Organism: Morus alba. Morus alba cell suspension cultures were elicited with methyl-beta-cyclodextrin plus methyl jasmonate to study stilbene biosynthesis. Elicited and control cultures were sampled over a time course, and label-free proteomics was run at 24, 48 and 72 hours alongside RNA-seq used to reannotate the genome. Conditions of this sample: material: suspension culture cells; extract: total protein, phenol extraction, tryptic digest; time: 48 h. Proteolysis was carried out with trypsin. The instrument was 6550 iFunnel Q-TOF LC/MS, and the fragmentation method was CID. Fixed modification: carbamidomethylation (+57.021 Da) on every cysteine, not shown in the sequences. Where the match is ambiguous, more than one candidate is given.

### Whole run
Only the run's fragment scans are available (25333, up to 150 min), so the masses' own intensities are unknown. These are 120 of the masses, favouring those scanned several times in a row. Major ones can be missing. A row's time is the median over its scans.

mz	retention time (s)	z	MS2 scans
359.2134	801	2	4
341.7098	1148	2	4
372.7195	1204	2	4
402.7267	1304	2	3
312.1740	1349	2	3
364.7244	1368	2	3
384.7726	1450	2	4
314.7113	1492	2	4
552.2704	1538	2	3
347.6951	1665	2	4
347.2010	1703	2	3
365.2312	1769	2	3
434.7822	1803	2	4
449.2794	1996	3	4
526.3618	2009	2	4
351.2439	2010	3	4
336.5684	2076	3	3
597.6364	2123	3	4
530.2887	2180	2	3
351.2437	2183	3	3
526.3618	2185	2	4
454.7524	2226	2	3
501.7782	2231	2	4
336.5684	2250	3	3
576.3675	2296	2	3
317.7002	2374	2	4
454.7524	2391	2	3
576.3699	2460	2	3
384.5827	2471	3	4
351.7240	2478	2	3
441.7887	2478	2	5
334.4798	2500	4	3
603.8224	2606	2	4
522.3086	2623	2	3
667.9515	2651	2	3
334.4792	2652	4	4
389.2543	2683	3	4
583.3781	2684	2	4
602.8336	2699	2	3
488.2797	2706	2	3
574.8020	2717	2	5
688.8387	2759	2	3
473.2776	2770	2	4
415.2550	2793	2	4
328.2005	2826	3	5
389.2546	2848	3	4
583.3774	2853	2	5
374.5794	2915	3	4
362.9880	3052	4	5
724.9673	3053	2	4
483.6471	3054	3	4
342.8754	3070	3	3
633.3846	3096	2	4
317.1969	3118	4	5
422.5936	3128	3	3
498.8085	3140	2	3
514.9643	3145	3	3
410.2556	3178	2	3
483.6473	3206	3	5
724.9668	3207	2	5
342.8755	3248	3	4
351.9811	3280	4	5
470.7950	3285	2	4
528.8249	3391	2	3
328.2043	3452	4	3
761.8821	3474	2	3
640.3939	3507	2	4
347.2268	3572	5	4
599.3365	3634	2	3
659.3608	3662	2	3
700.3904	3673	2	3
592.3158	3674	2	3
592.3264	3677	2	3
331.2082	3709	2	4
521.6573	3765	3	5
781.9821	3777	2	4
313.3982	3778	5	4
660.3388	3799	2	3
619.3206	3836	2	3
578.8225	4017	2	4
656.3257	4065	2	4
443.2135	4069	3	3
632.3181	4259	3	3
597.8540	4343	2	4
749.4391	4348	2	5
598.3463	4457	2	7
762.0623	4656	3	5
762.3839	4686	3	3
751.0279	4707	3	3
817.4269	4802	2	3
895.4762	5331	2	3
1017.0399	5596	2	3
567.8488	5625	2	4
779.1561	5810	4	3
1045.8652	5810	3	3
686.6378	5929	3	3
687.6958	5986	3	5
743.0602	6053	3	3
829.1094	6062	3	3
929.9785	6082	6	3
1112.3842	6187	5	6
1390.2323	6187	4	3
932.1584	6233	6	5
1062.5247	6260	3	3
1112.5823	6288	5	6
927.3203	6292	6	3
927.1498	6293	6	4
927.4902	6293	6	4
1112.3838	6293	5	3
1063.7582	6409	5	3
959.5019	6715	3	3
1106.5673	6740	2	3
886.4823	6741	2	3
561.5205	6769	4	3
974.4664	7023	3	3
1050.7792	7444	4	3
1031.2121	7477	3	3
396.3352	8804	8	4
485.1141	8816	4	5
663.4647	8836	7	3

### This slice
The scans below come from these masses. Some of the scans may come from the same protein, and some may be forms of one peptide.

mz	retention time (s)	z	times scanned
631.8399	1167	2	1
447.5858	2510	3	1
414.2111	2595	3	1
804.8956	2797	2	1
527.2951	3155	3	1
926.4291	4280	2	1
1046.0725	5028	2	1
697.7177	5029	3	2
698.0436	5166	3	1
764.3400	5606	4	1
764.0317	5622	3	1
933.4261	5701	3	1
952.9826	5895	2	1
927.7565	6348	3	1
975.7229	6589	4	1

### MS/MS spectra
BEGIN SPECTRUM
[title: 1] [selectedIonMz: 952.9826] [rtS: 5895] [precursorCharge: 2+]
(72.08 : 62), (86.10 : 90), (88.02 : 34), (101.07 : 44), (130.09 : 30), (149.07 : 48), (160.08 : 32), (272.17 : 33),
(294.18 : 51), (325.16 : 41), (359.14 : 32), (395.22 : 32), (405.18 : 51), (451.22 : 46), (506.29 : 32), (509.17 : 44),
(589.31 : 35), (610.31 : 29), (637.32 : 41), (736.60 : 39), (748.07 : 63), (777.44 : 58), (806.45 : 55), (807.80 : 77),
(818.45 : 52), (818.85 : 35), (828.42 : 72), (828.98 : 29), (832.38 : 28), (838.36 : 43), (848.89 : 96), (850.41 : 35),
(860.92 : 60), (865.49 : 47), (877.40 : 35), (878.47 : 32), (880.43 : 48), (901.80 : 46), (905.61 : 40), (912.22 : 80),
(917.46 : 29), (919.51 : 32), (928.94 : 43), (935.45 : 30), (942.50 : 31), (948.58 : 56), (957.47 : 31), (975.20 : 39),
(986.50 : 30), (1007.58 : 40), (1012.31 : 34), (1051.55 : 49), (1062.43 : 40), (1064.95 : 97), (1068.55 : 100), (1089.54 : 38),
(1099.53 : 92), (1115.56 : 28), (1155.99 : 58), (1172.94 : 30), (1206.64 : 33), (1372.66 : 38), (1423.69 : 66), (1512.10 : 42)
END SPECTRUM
Explained peaks:
mz,ion
72.08,immonium V
86.10,immonium L/I
101.07,immonium Q
130.09,y_1-NH3
294.18,y_2
395.22,y_3
610.31,y_6
806.45,y_8
860.92,y_15++
919.51,y_9
1099.53,b_9
1423.69,b_13
Potential peptides:
- LAMQEFMILPVGASTFK plus a sodium ion in place of a proton (+21.982 Da), site not determined (weak, 40%)
- something unlisted (weak, 60%)
From: phosphopyruvate hydratase (L484_003561, W9RDF9, Morus notabilis), if the peptide is right

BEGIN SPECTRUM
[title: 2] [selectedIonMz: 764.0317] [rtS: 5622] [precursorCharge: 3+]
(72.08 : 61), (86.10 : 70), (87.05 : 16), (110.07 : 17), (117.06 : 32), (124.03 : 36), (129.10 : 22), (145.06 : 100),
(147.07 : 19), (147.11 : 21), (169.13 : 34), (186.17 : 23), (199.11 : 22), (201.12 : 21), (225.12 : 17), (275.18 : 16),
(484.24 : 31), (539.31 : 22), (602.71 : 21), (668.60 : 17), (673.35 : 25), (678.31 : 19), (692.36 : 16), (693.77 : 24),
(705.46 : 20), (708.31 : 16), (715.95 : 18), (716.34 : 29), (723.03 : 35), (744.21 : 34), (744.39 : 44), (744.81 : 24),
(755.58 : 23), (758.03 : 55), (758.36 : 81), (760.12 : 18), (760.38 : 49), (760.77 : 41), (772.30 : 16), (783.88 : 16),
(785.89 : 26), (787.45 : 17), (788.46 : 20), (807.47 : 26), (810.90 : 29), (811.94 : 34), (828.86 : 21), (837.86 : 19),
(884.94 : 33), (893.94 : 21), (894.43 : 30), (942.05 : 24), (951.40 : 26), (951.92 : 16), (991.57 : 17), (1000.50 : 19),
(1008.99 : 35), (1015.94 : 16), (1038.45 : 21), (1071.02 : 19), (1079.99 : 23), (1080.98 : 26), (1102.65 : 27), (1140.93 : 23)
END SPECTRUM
Explained peaks: no ion series assigned
Potential peptides: not identified

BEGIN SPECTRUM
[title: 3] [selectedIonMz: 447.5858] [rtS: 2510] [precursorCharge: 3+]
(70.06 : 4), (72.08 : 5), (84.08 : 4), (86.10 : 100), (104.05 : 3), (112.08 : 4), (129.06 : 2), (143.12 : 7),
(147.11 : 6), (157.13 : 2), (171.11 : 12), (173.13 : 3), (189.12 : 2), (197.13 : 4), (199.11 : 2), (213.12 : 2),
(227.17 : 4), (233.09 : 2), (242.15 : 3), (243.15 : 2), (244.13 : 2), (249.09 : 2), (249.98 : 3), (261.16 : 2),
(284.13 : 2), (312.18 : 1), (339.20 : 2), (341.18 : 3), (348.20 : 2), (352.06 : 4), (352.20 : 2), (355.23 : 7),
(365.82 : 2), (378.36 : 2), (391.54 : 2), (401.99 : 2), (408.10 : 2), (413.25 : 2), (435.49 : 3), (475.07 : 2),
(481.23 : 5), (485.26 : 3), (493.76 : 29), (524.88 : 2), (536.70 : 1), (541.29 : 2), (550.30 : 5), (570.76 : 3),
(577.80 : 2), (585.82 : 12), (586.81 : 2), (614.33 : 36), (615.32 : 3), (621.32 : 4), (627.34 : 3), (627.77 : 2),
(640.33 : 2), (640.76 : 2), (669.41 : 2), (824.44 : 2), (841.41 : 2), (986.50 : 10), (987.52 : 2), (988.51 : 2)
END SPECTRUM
Explained peaks:
mz,ion
70.06,immonium P
86.10,immonium L/I
143.12,a_2
147.11,y_1
171.11,b_2
242.15,b_3
339.20,int GALP
352.20,y_6++
355.23,b_4
493.76,y_9++
541.29,y_10-H2O++
550.30,y_10++
585.82,y_11++
614.33,y_12++
640.33,int PEGLKD
986.50,y_9
Potential peptides:
- LGALPEGLKDAEK (very strong, 99%)
From: Heat shock protein STI (L484_019004, W9R4M6, Morus notabilis)

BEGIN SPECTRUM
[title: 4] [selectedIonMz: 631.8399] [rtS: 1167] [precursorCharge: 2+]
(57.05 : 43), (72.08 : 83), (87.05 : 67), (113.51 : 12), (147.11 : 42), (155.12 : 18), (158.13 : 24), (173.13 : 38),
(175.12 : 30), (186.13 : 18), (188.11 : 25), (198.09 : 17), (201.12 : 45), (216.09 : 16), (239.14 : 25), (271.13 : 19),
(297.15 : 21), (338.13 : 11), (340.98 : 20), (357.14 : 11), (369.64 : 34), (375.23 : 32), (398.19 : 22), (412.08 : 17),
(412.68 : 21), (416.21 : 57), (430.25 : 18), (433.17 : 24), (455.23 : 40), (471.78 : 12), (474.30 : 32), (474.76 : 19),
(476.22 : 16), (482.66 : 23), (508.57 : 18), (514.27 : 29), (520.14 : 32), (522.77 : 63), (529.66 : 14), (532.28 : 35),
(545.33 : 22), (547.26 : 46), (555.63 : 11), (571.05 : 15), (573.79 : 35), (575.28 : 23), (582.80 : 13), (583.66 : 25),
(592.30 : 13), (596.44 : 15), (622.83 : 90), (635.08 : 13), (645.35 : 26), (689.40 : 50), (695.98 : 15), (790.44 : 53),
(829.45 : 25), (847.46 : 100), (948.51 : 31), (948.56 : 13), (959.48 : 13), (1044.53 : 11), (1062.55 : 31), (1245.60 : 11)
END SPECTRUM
Explained peaks:
mz,ion
72.08,immonium V
87.05,immonium N
173.13,a_2
175.12,y_1
201.12,b_2
297.15,b_3-H2O
375.23,y_3
416.21,b_4
455.23,b_5-H2O
474.30,y_4
474.76,y_10++
522.77,y_11-H2O++
573.79,y_12-NH3++
622.83,precursor-H2O++
689.40,y_7
790.44,y_8
829.45,y_9-H2O
847.46,y_9
948.51,y_10
1044.53,y_11-H2O
1062.55,y_11
Potential peptides:
- VTNTGTGSAVTVR (very strong, 99%)
From: Pathogenesis-related protein P2 (L484_024568, W9RQU8, Morus notabilis)

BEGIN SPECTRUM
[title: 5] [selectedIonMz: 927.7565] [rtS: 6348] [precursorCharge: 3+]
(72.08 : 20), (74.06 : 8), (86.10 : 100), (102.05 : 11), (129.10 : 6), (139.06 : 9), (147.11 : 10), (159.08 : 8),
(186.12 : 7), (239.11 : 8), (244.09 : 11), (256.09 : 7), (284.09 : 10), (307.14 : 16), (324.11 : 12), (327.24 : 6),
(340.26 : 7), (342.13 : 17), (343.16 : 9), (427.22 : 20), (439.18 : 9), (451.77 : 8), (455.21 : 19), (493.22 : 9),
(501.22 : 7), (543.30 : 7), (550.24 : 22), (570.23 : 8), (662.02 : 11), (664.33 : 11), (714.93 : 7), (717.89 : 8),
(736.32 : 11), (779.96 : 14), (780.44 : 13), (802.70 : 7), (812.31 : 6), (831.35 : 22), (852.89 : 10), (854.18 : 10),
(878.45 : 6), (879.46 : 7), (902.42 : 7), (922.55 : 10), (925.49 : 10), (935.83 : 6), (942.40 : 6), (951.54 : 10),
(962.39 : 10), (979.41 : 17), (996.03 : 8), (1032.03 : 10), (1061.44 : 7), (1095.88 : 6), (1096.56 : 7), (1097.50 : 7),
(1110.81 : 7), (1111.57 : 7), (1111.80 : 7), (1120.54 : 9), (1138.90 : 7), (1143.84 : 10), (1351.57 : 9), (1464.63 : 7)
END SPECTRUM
Explained peaks:
mz,ion
72.08,immonium V
86.10,immonium L/I
129.10,y_1-H2O
147.11,y_1
307.14,y_2
342.13,b_3
343.16,int IDN
427.22,a_4
455.21,b_4
493.22,y_3
550.24,y_4
570.23,b_5
736.32,y_5
831.35,b_7
962.39,b_8
979.41,y_7
1061.44,b_9
1097.50,y_18-H2O++
1351.57,y_11
Potential peptides:
- [-17.0265]-QTEIDNFMVQQLDGTVNEWGWCK (strong, 90%)
From: phosphopyruvate hydratase (L484_003561, W9RDF9, Morus notabilis)

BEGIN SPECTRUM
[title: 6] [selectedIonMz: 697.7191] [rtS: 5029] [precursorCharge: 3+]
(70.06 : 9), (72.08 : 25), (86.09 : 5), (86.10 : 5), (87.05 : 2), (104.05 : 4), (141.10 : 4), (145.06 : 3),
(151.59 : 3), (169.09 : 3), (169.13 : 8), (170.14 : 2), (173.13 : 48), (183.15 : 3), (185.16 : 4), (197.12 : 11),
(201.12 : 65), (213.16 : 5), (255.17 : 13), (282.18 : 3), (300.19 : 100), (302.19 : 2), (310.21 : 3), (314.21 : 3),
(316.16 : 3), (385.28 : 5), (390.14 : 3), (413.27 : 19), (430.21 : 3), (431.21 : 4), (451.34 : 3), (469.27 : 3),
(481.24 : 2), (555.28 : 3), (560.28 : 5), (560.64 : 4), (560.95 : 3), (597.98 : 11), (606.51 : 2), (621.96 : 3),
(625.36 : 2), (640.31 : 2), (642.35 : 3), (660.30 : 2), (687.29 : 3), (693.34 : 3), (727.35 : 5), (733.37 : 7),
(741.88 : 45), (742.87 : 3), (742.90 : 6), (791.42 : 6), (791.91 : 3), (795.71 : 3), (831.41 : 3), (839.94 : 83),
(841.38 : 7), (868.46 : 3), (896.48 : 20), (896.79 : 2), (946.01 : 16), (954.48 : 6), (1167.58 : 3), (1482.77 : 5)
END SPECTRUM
Explained peaks:
mz,ion
70.06,immonium P
72.08,immonium V
86.10,immonium L/I
173.13,a_2
201.12,b_2
213.16,int LV
282.18,b_3-H2O
300.19,b_3
316.16,int PAF
413.27,b_4
430.21,int PAFN
693.34,y_14++
727.35,y_8
733.37,y_15-NH3++
741.88,y_15++
791.42,y_16++
831.41,y_17-NH3++
839.94,y_17++
841.38,y_9
896.48,y_18++
946.01,y_19++
954.48,y_10
1167.58,y_12
1482.77,y_15
Potential peptides:
- SLVLPVPAFNVINGGSHAGNK (very strong, 99%)
From: phosphopyruvate hydratase (L484_003561, W9RDF9, Morus notabilis)

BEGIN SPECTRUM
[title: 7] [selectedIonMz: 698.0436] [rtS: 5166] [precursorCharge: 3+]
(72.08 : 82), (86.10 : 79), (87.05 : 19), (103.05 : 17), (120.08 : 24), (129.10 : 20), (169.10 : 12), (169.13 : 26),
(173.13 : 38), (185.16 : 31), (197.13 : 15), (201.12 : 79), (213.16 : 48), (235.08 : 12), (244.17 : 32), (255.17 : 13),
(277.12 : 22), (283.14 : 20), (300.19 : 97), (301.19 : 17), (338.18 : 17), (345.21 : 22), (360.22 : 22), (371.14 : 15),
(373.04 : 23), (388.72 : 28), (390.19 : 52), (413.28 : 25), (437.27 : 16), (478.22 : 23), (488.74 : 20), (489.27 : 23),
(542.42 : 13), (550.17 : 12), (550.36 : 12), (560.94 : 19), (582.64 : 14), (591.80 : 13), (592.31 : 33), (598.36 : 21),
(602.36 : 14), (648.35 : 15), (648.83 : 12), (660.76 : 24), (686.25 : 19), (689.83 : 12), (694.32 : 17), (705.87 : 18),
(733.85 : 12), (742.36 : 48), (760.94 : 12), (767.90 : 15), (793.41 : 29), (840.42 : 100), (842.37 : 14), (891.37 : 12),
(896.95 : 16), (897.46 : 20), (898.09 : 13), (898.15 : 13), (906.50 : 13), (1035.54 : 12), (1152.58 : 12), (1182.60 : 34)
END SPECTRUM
Compared with scan 6, this peptide measures about 0.97 Da heavier. Recurring here: that scan's b_2, b_3 and b_4. Shifted by that mass, divided by the ion's charge: scan 6's y_9 to 842.37, y_15++ to 742.36, y_17++ to 840.42, y_18++ to 896.95.
Explained peaks:
mz,ion
72.08,immonium V
86.10,immonium L/I
120.08,immonium F
129.10,y_1-H2O
169.10,int PA
173.13,a_2
185.16,int LV-CO
197.13,int PV
201.12,b_2
213.16,int LV
300.19,b_3
390.19,y_4
413.28,b_4
478.22,y_10++
733.85,y_15-NH3++
742.36,y_15++
840.42,y_17++
842.37,y_9
896.95,y_18++
897.46,y_18++ 13C
Potential peptides:
- SLVLPVPAFNVINGGSHAGN[+0.9840]K (moderate, 65%)
- SLVLPVPAFNVIN[+0.9840]GGSHAGNK (very weak, 15%)
- something unlisted (very weak, 20%)
The site of the modification is ambiguous.
From: phosphopyruvate hydratase (L484_003561, W9RDF9, Morus notabilis), if the peptide is right

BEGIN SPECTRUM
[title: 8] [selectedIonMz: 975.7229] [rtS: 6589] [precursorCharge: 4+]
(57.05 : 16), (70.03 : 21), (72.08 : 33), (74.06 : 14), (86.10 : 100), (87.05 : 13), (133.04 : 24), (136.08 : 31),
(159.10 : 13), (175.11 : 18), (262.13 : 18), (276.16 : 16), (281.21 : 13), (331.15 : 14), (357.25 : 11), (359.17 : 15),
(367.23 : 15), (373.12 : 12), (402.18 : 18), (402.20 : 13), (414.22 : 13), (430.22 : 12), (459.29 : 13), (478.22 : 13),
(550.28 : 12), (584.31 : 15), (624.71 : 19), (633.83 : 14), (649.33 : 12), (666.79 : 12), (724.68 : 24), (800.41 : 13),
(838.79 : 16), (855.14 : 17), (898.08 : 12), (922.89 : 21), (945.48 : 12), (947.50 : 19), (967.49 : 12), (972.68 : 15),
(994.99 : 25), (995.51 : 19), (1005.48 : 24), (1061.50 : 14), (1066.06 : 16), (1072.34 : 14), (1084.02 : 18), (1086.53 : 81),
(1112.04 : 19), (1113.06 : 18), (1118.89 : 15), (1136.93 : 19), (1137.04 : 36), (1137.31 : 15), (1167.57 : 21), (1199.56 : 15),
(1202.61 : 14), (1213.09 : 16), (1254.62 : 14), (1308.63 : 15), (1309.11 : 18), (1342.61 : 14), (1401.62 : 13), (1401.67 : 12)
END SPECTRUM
Explained peaks:
mz,ion
72.08,immonium V
86.10,immonium L/I
133.04,immonium C(cam)
136.08,immonium Y
276.16,y_2
331.15,int CLG
402.18,int LACG
724.68,y_19+++
800.41,b_8
1086.53,y_19++
1137.04,y_20++
1167.57,b_12-H2O
1202.61,y_10
1308.63,y_23++
1401.67,y_25++
Potential peptides:
- LVLACGGEALNSVDDLTPDCLGWAGLVYEHVLGEEK (weak, 60%)
- something unlisted (weak, 40%)
From: T-complex protein 1 subunit zeta (L484_008659, W9SBA0, Morus notabilis), if the peptide is right

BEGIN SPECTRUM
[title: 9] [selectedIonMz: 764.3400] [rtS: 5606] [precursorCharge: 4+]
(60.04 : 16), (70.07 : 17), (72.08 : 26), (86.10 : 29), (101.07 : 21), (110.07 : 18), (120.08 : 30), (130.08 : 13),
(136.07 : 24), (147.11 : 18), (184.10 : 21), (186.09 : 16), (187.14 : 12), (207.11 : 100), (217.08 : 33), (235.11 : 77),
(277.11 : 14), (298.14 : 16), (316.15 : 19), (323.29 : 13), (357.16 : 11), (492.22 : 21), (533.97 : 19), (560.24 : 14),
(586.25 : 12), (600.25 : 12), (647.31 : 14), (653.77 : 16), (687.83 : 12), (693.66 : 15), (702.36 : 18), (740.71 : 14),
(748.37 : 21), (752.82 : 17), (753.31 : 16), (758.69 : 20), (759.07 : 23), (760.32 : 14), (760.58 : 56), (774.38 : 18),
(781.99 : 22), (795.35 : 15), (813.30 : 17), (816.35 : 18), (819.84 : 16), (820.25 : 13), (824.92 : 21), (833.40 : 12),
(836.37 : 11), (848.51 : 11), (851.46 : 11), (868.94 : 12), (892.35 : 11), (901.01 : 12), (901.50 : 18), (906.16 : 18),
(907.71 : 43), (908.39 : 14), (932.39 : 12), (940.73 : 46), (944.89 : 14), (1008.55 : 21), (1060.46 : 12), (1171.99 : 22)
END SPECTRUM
Explained peaks: no ion series assigned
Potential peptides: not identified

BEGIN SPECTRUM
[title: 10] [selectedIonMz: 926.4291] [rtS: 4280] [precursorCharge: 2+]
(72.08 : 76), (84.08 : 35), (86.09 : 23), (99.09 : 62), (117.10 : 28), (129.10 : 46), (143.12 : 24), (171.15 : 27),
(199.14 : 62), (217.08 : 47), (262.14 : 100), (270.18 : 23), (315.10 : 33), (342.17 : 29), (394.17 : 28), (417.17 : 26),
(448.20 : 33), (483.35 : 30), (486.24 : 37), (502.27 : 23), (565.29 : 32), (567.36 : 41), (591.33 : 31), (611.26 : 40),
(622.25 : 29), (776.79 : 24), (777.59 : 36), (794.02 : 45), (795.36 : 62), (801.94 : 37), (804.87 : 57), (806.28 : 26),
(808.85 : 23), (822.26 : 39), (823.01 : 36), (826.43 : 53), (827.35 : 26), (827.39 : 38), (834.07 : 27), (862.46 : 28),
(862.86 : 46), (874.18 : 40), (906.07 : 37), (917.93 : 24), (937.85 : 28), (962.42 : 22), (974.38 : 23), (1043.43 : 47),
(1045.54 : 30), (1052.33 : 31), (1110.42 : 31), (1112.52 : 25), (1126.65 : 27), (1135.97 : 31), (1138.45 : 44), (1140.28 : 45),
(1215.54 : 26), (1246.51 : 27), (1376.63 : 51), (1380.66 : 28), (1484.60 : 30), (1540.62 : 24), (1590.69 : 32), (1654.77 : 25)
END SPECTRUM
Explained peaks:
mz,ion
72.08,immonium V
86.09,immonium L/I
171.15,a_2
199.14,b_2
262.14,y_2
270.18,int VIG
417.17,int IGMD
448.20,y_4
611.26,y_5
827.35,y_15++
1138.45,y_10
1540.62,y_14
1590.69,b_15
Potential peptides:
- VVIGMDVAASEFYGEDK + a sodium ion in place of a proton (+21.982 Da) (site open) (weak, 40%)
- something unlisted (weak, 60%)
From: phosphopyruvate hydratase (L484_003561, W9RDF9, Morus notabilis), if the peptide is right

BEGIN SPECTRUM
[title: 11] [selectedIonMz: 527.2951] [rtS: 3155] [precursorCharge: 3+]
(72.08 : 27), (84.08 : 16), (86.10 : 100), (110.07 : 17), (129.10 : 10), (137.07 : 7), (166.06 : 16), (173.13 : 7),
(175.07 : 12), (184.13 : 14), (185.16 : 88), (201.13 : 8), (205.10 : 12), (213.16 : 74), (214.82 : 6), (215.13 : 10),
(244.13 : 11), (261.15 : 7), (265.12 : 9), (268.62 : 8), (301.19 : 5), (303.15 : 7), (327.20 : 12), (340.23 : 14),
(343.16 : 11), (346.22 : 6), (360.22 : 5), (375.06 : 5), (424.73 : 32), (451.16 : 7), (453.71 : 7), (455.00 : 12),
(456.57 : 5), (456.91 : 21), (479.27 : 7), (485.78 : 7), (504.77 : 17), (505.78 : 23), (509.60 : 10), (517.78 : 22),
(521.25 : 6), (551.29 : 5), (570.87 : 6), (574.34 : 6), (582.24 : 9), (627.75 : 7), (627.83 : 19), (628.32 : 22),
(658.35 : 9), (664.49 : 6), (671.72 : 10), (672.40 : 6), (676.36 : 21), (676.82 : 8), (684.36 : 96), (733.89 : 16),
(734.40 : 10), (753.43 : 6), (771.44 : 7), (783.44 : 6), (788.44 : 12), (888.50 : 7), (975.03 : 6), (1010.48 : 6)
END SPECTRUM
Explained peaks:
mz,ion
72.08,immonium V
86.10,immonium L/I
110.07,immonium H
129.10,y_1-H2O
185.16,a_2
213.16,b_2
244.13,y_2-NH3
261.15,y_2
327.20,int IVN
360.22,y_3
456.57,y_12+++
505.78,y_9++
627.83,y_11++
684.36,y_12++
733.89,y_13++
Potential peptides:
- LVIEDHSELAIVNK (strong, 90%)
From: CBM20 domain-containing protein (L484_015581, W9S2V9, Morus notabilis)

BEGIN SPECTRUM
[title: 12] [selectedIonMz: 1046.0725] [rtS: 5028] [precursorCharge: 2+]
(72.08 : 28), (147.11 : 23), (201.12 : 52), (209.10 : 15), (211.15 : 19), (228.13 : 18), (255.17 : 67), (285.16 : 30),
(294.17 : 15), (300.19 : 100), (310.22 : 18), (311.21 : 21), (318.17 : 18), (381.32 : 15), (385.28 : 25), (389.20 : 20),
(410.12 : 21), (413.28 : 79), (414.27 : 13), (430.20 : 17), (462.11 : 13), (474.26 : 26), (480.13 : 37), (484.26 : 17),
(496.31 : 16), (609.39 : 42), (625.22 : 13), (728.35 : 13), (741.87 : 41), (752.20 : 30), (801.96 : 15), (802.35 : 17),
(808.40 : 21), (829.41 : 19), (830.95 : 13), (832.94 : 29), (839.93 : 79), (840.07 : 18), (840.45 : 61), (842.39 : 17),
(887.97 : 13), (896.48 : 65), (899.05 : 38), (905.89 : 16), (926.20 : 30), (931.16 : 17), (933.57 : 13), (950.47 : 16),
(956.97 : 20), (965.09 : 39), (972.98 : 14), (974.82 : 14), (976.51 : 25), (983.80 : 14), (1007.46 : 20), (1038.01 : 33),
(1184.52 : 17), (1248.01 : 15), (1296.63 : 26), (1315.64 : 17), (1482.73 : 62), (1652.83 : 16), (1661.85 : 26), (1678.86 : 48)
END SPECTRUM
Same neutral mass as scan 6, at another charge and at about the same time. The peaks in common include scan 6's b_2, b_3, b_4, y_15++, y_17++ and y_18++.
Explained peaks:
mz,ion
72.08,immonium V
147.11,y_1
201.12,b_2
300.19,b_3
318.17,y_3
389.20,y_4
413.28,b_4
609.39,b_6
741.87,y_15++
839.93,y_17++
887.97,y_18-NH3++
896.48,y_18++
1296.63,y_13-H2O
1482.73,y_15
1661.85,y_17-NH3
1678.86,y_17
Potential peptides:
- SLVLPVPAFNVINGGSHAGNK (strong, 90%)
From: phosphopyruvate hydratase (L484_003561, W9RDF9, Morus notabilis)

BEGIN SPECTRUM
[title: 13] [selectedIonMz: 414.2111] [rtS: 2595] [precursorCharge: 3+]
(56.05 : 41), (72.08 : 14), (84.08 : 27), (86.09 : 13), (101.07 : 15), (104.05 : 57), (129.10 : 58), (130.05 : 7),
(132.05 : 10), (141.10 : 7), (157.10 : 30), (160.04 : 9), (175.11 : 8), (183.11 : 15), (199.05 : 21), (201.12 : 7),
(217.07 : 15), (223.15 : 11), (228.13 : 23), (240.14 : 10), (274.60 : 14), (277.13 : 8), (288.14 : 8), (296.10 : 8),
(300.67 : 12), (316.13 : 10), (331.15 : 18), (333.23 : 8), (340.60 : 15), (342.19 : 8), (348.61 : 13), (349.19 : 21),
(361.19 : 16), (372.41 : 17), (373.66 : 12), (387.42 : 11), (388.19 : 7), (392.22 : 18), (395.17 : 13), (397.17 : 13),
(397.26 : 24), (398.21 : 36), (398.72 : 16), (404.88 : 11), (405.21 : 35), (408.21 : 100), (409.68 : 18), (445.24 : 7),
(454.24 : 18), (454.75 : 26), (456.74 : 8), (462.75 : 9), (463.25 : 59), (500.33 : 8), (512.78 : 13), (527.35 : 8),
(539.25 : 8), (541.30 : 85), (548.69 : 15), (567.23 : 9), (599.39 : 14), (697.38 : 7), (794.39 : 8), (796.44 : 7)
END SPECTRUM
Explained peaks:
mz,ion
72.08,immonium V
84.08,immonium K-NH3
86.09,immonium L/I
104.05,immonium M
129.10,y_1-H2O
132.05,a_1
157.10,int GV
160.04,b_1
199.05,b_2-H2O
217.07,b_2
288.14,a_3
316.13,b_3
342.19,y_8+++
349.19,y_5++
397.26,y_3
398.72,y_6++
408.21,precursor-H2O+++
454.24,y_7-H2O++
463.25,y_7++
512.78,y_8++
541.30,y_9++
697.38,y_5
796.44,y_6
Potential peptides:
- [+27.9949]-MGVEVYHHLK (strong, 85%)
- something unlisted (very weak, 15%)
From: phosphopyruvate hydratase (L484_003561, W9RDF9, Morus notabilis)

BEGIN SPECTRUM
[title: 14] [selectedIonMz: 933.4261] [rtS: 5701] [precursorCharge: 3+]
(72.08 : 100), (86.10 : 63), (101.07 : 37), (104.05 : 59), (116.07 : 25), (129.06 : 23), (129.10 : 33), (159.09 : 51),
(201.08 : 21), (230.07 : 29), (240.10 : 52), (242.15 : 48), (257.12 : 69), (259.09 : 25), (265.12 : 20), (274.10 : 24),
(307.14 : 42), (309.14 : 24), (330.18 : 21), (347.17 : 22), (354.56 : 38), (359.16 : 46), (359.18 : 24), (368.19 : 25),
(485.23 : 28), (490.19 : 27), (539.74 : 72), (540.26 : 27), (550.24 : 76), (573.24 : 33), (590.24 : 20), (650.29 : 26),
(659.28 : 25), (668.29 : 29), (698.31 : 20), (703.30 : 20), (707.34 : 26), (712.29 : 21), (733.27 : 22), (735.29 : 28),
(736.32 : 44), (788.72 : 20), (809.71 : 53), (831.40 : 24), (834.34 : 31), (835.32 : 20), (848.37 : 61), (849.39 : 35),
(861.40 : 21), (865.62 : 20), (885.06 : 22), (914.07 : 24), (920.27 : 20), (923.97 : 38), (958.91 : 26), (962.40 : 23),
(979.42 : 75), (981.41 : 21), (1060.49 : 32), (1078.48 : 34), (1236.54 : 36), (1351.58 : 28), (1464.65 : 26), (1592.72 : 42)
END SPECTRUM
Against scan 5, the neutral mass is about 17.01 Da heavier. The peaks in common include scan 5's y_2, y_4, y_5 and y_11. Moved by the same mass: scan 5's b_7 to 848.37.
Explained peaks:
mz,ion
72.08,immonium V
86.10,immonium L/I
104.05,immonium M
159.09,immonium W
242.15,int QL
257.12,int QQ
274.10,int DGT
307.14,y_2
359.16,b_3
359.18,int MVQ
539.74,y_8++
550.24,y_4
736.32,y_5
848.37,b_7
962.40,b_8-NH3
979.42,b_8
1060.49,b_9-H2O
1078.48,b_9
1236.54,y_10
1351.58,y_11
1464.65,y_12
1592.72,y_13
Potential peptides:
- QTEIDNFMVQQLDGTVNEWGWCK (very strong, 99%)
From: phosphopyruvate hydratase (L484_003561, W9RDF9, Morus notabilis)

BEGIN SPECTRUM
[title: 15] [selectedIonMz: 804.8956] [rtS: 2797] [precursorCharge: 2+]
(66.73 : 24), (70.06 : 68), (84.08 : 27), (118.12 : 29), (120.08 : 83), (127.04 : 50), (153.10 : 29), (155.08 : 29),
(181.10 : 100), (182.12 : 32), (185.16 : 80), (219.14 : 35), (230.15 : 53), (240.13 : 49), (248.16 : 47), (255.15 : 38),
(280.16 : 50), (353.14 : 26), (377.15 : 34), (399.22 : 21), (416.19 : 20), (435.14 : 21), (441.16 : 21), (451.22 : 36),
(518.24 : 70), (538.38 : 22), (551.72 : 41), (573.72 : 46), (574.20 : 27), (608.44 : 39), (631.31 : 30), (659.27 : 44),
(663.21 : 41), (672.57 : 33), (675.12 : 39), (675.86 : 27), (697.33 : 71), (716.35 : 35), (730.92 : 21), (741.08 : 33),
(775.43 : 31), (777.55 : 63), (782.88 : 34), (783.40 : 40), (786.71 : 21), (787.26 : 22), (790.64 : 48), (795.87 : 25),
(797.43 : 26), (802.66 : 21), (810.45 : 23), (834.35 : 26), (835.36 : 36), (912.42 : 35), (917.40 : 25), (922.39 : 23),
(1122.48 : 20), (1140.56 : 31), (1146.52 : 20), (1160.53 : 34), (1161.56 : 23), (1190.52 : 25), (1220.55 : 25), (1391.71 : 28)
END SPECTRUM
Explained peaks: no ion series assigned
Potential peptides: not identified

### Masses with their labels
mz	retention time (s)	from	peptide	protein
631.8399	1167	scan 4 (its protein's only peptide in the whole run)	VTNTGTGSAVTVR	Pathogenesis-related protein P2 (W9RQU8) (rests on one peptide)
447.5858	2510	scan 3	LGALPEGLKDAEK	Heat shock protein STI (W9R4M6)
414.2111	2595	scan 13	[+27.9949]-MGVEVYHHLK	phosphopyruvate hydratase (W9RDF9)
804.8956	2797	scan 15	unknown	-
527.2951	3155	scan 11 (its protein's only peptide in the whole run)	LVIEDHSELAIVNK	CBM20 domain-containing protein (W9S2V9) (rests on one peptide)
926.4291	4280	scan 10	VVIGMDVAASEFYGEDK with a sodium ion in place of a proton (+21.982 Da) (unlocalised) (only a guess)	phosphopyruvate hydratase (W9RDF9), if the peptide is right
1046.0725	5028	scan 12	SLVLPVPAFNVINGGSHAGNK	phosphopyruvate hydratase (W9RDF9)
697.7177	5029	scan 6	SLVLPVPAFNVINGGSHAGNK	phosphopyruvate hydratase (W9RDF9)
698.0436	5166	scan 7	SLVLPVPAFNVINGGSHAGN[+0.9840]K (uncertain)	phosphopyruvate hydratase (W9RDF9), if the peptide is right
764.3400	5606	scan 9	unknown	-
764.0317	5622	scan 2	unknown	-
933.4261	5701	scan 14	QTEIDNFMVQQLDGTVNEWGWCK	phosphopyruvate hydratase (W9RDF9)
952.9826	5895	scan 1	LAMQEFMILPVGASTFK, carrying a sodium ion in place of a proton (+21.982 Da) at an undetermined site (only a guess)	phosphopyruvate hydratase (W9RDF9), if the peptide is right
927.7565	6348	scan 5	[-17.0265]-QTEIDNFMVQQLDGTVNEWGWCK	phosphopyruvate hydratase (W9RDF9)
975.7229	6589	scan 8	LVLACGGEALNSVDDLTPDCLGWAGLVYEHVLGEEK (uncertain)	T-complex protein 1 subunit zeta (W9SBA0), if the peptide is right

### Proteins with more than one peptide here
- Scans 5, 6, 12, 13 and 14: 3 peptides of phosphopyruvate hydratase (L484_003561, W9RDF9, Morus notabilis). These scans cover residues 86-108, 147-167 and 189-198 of its 444 residues. Scans 1, 7 and 10 may belong here too.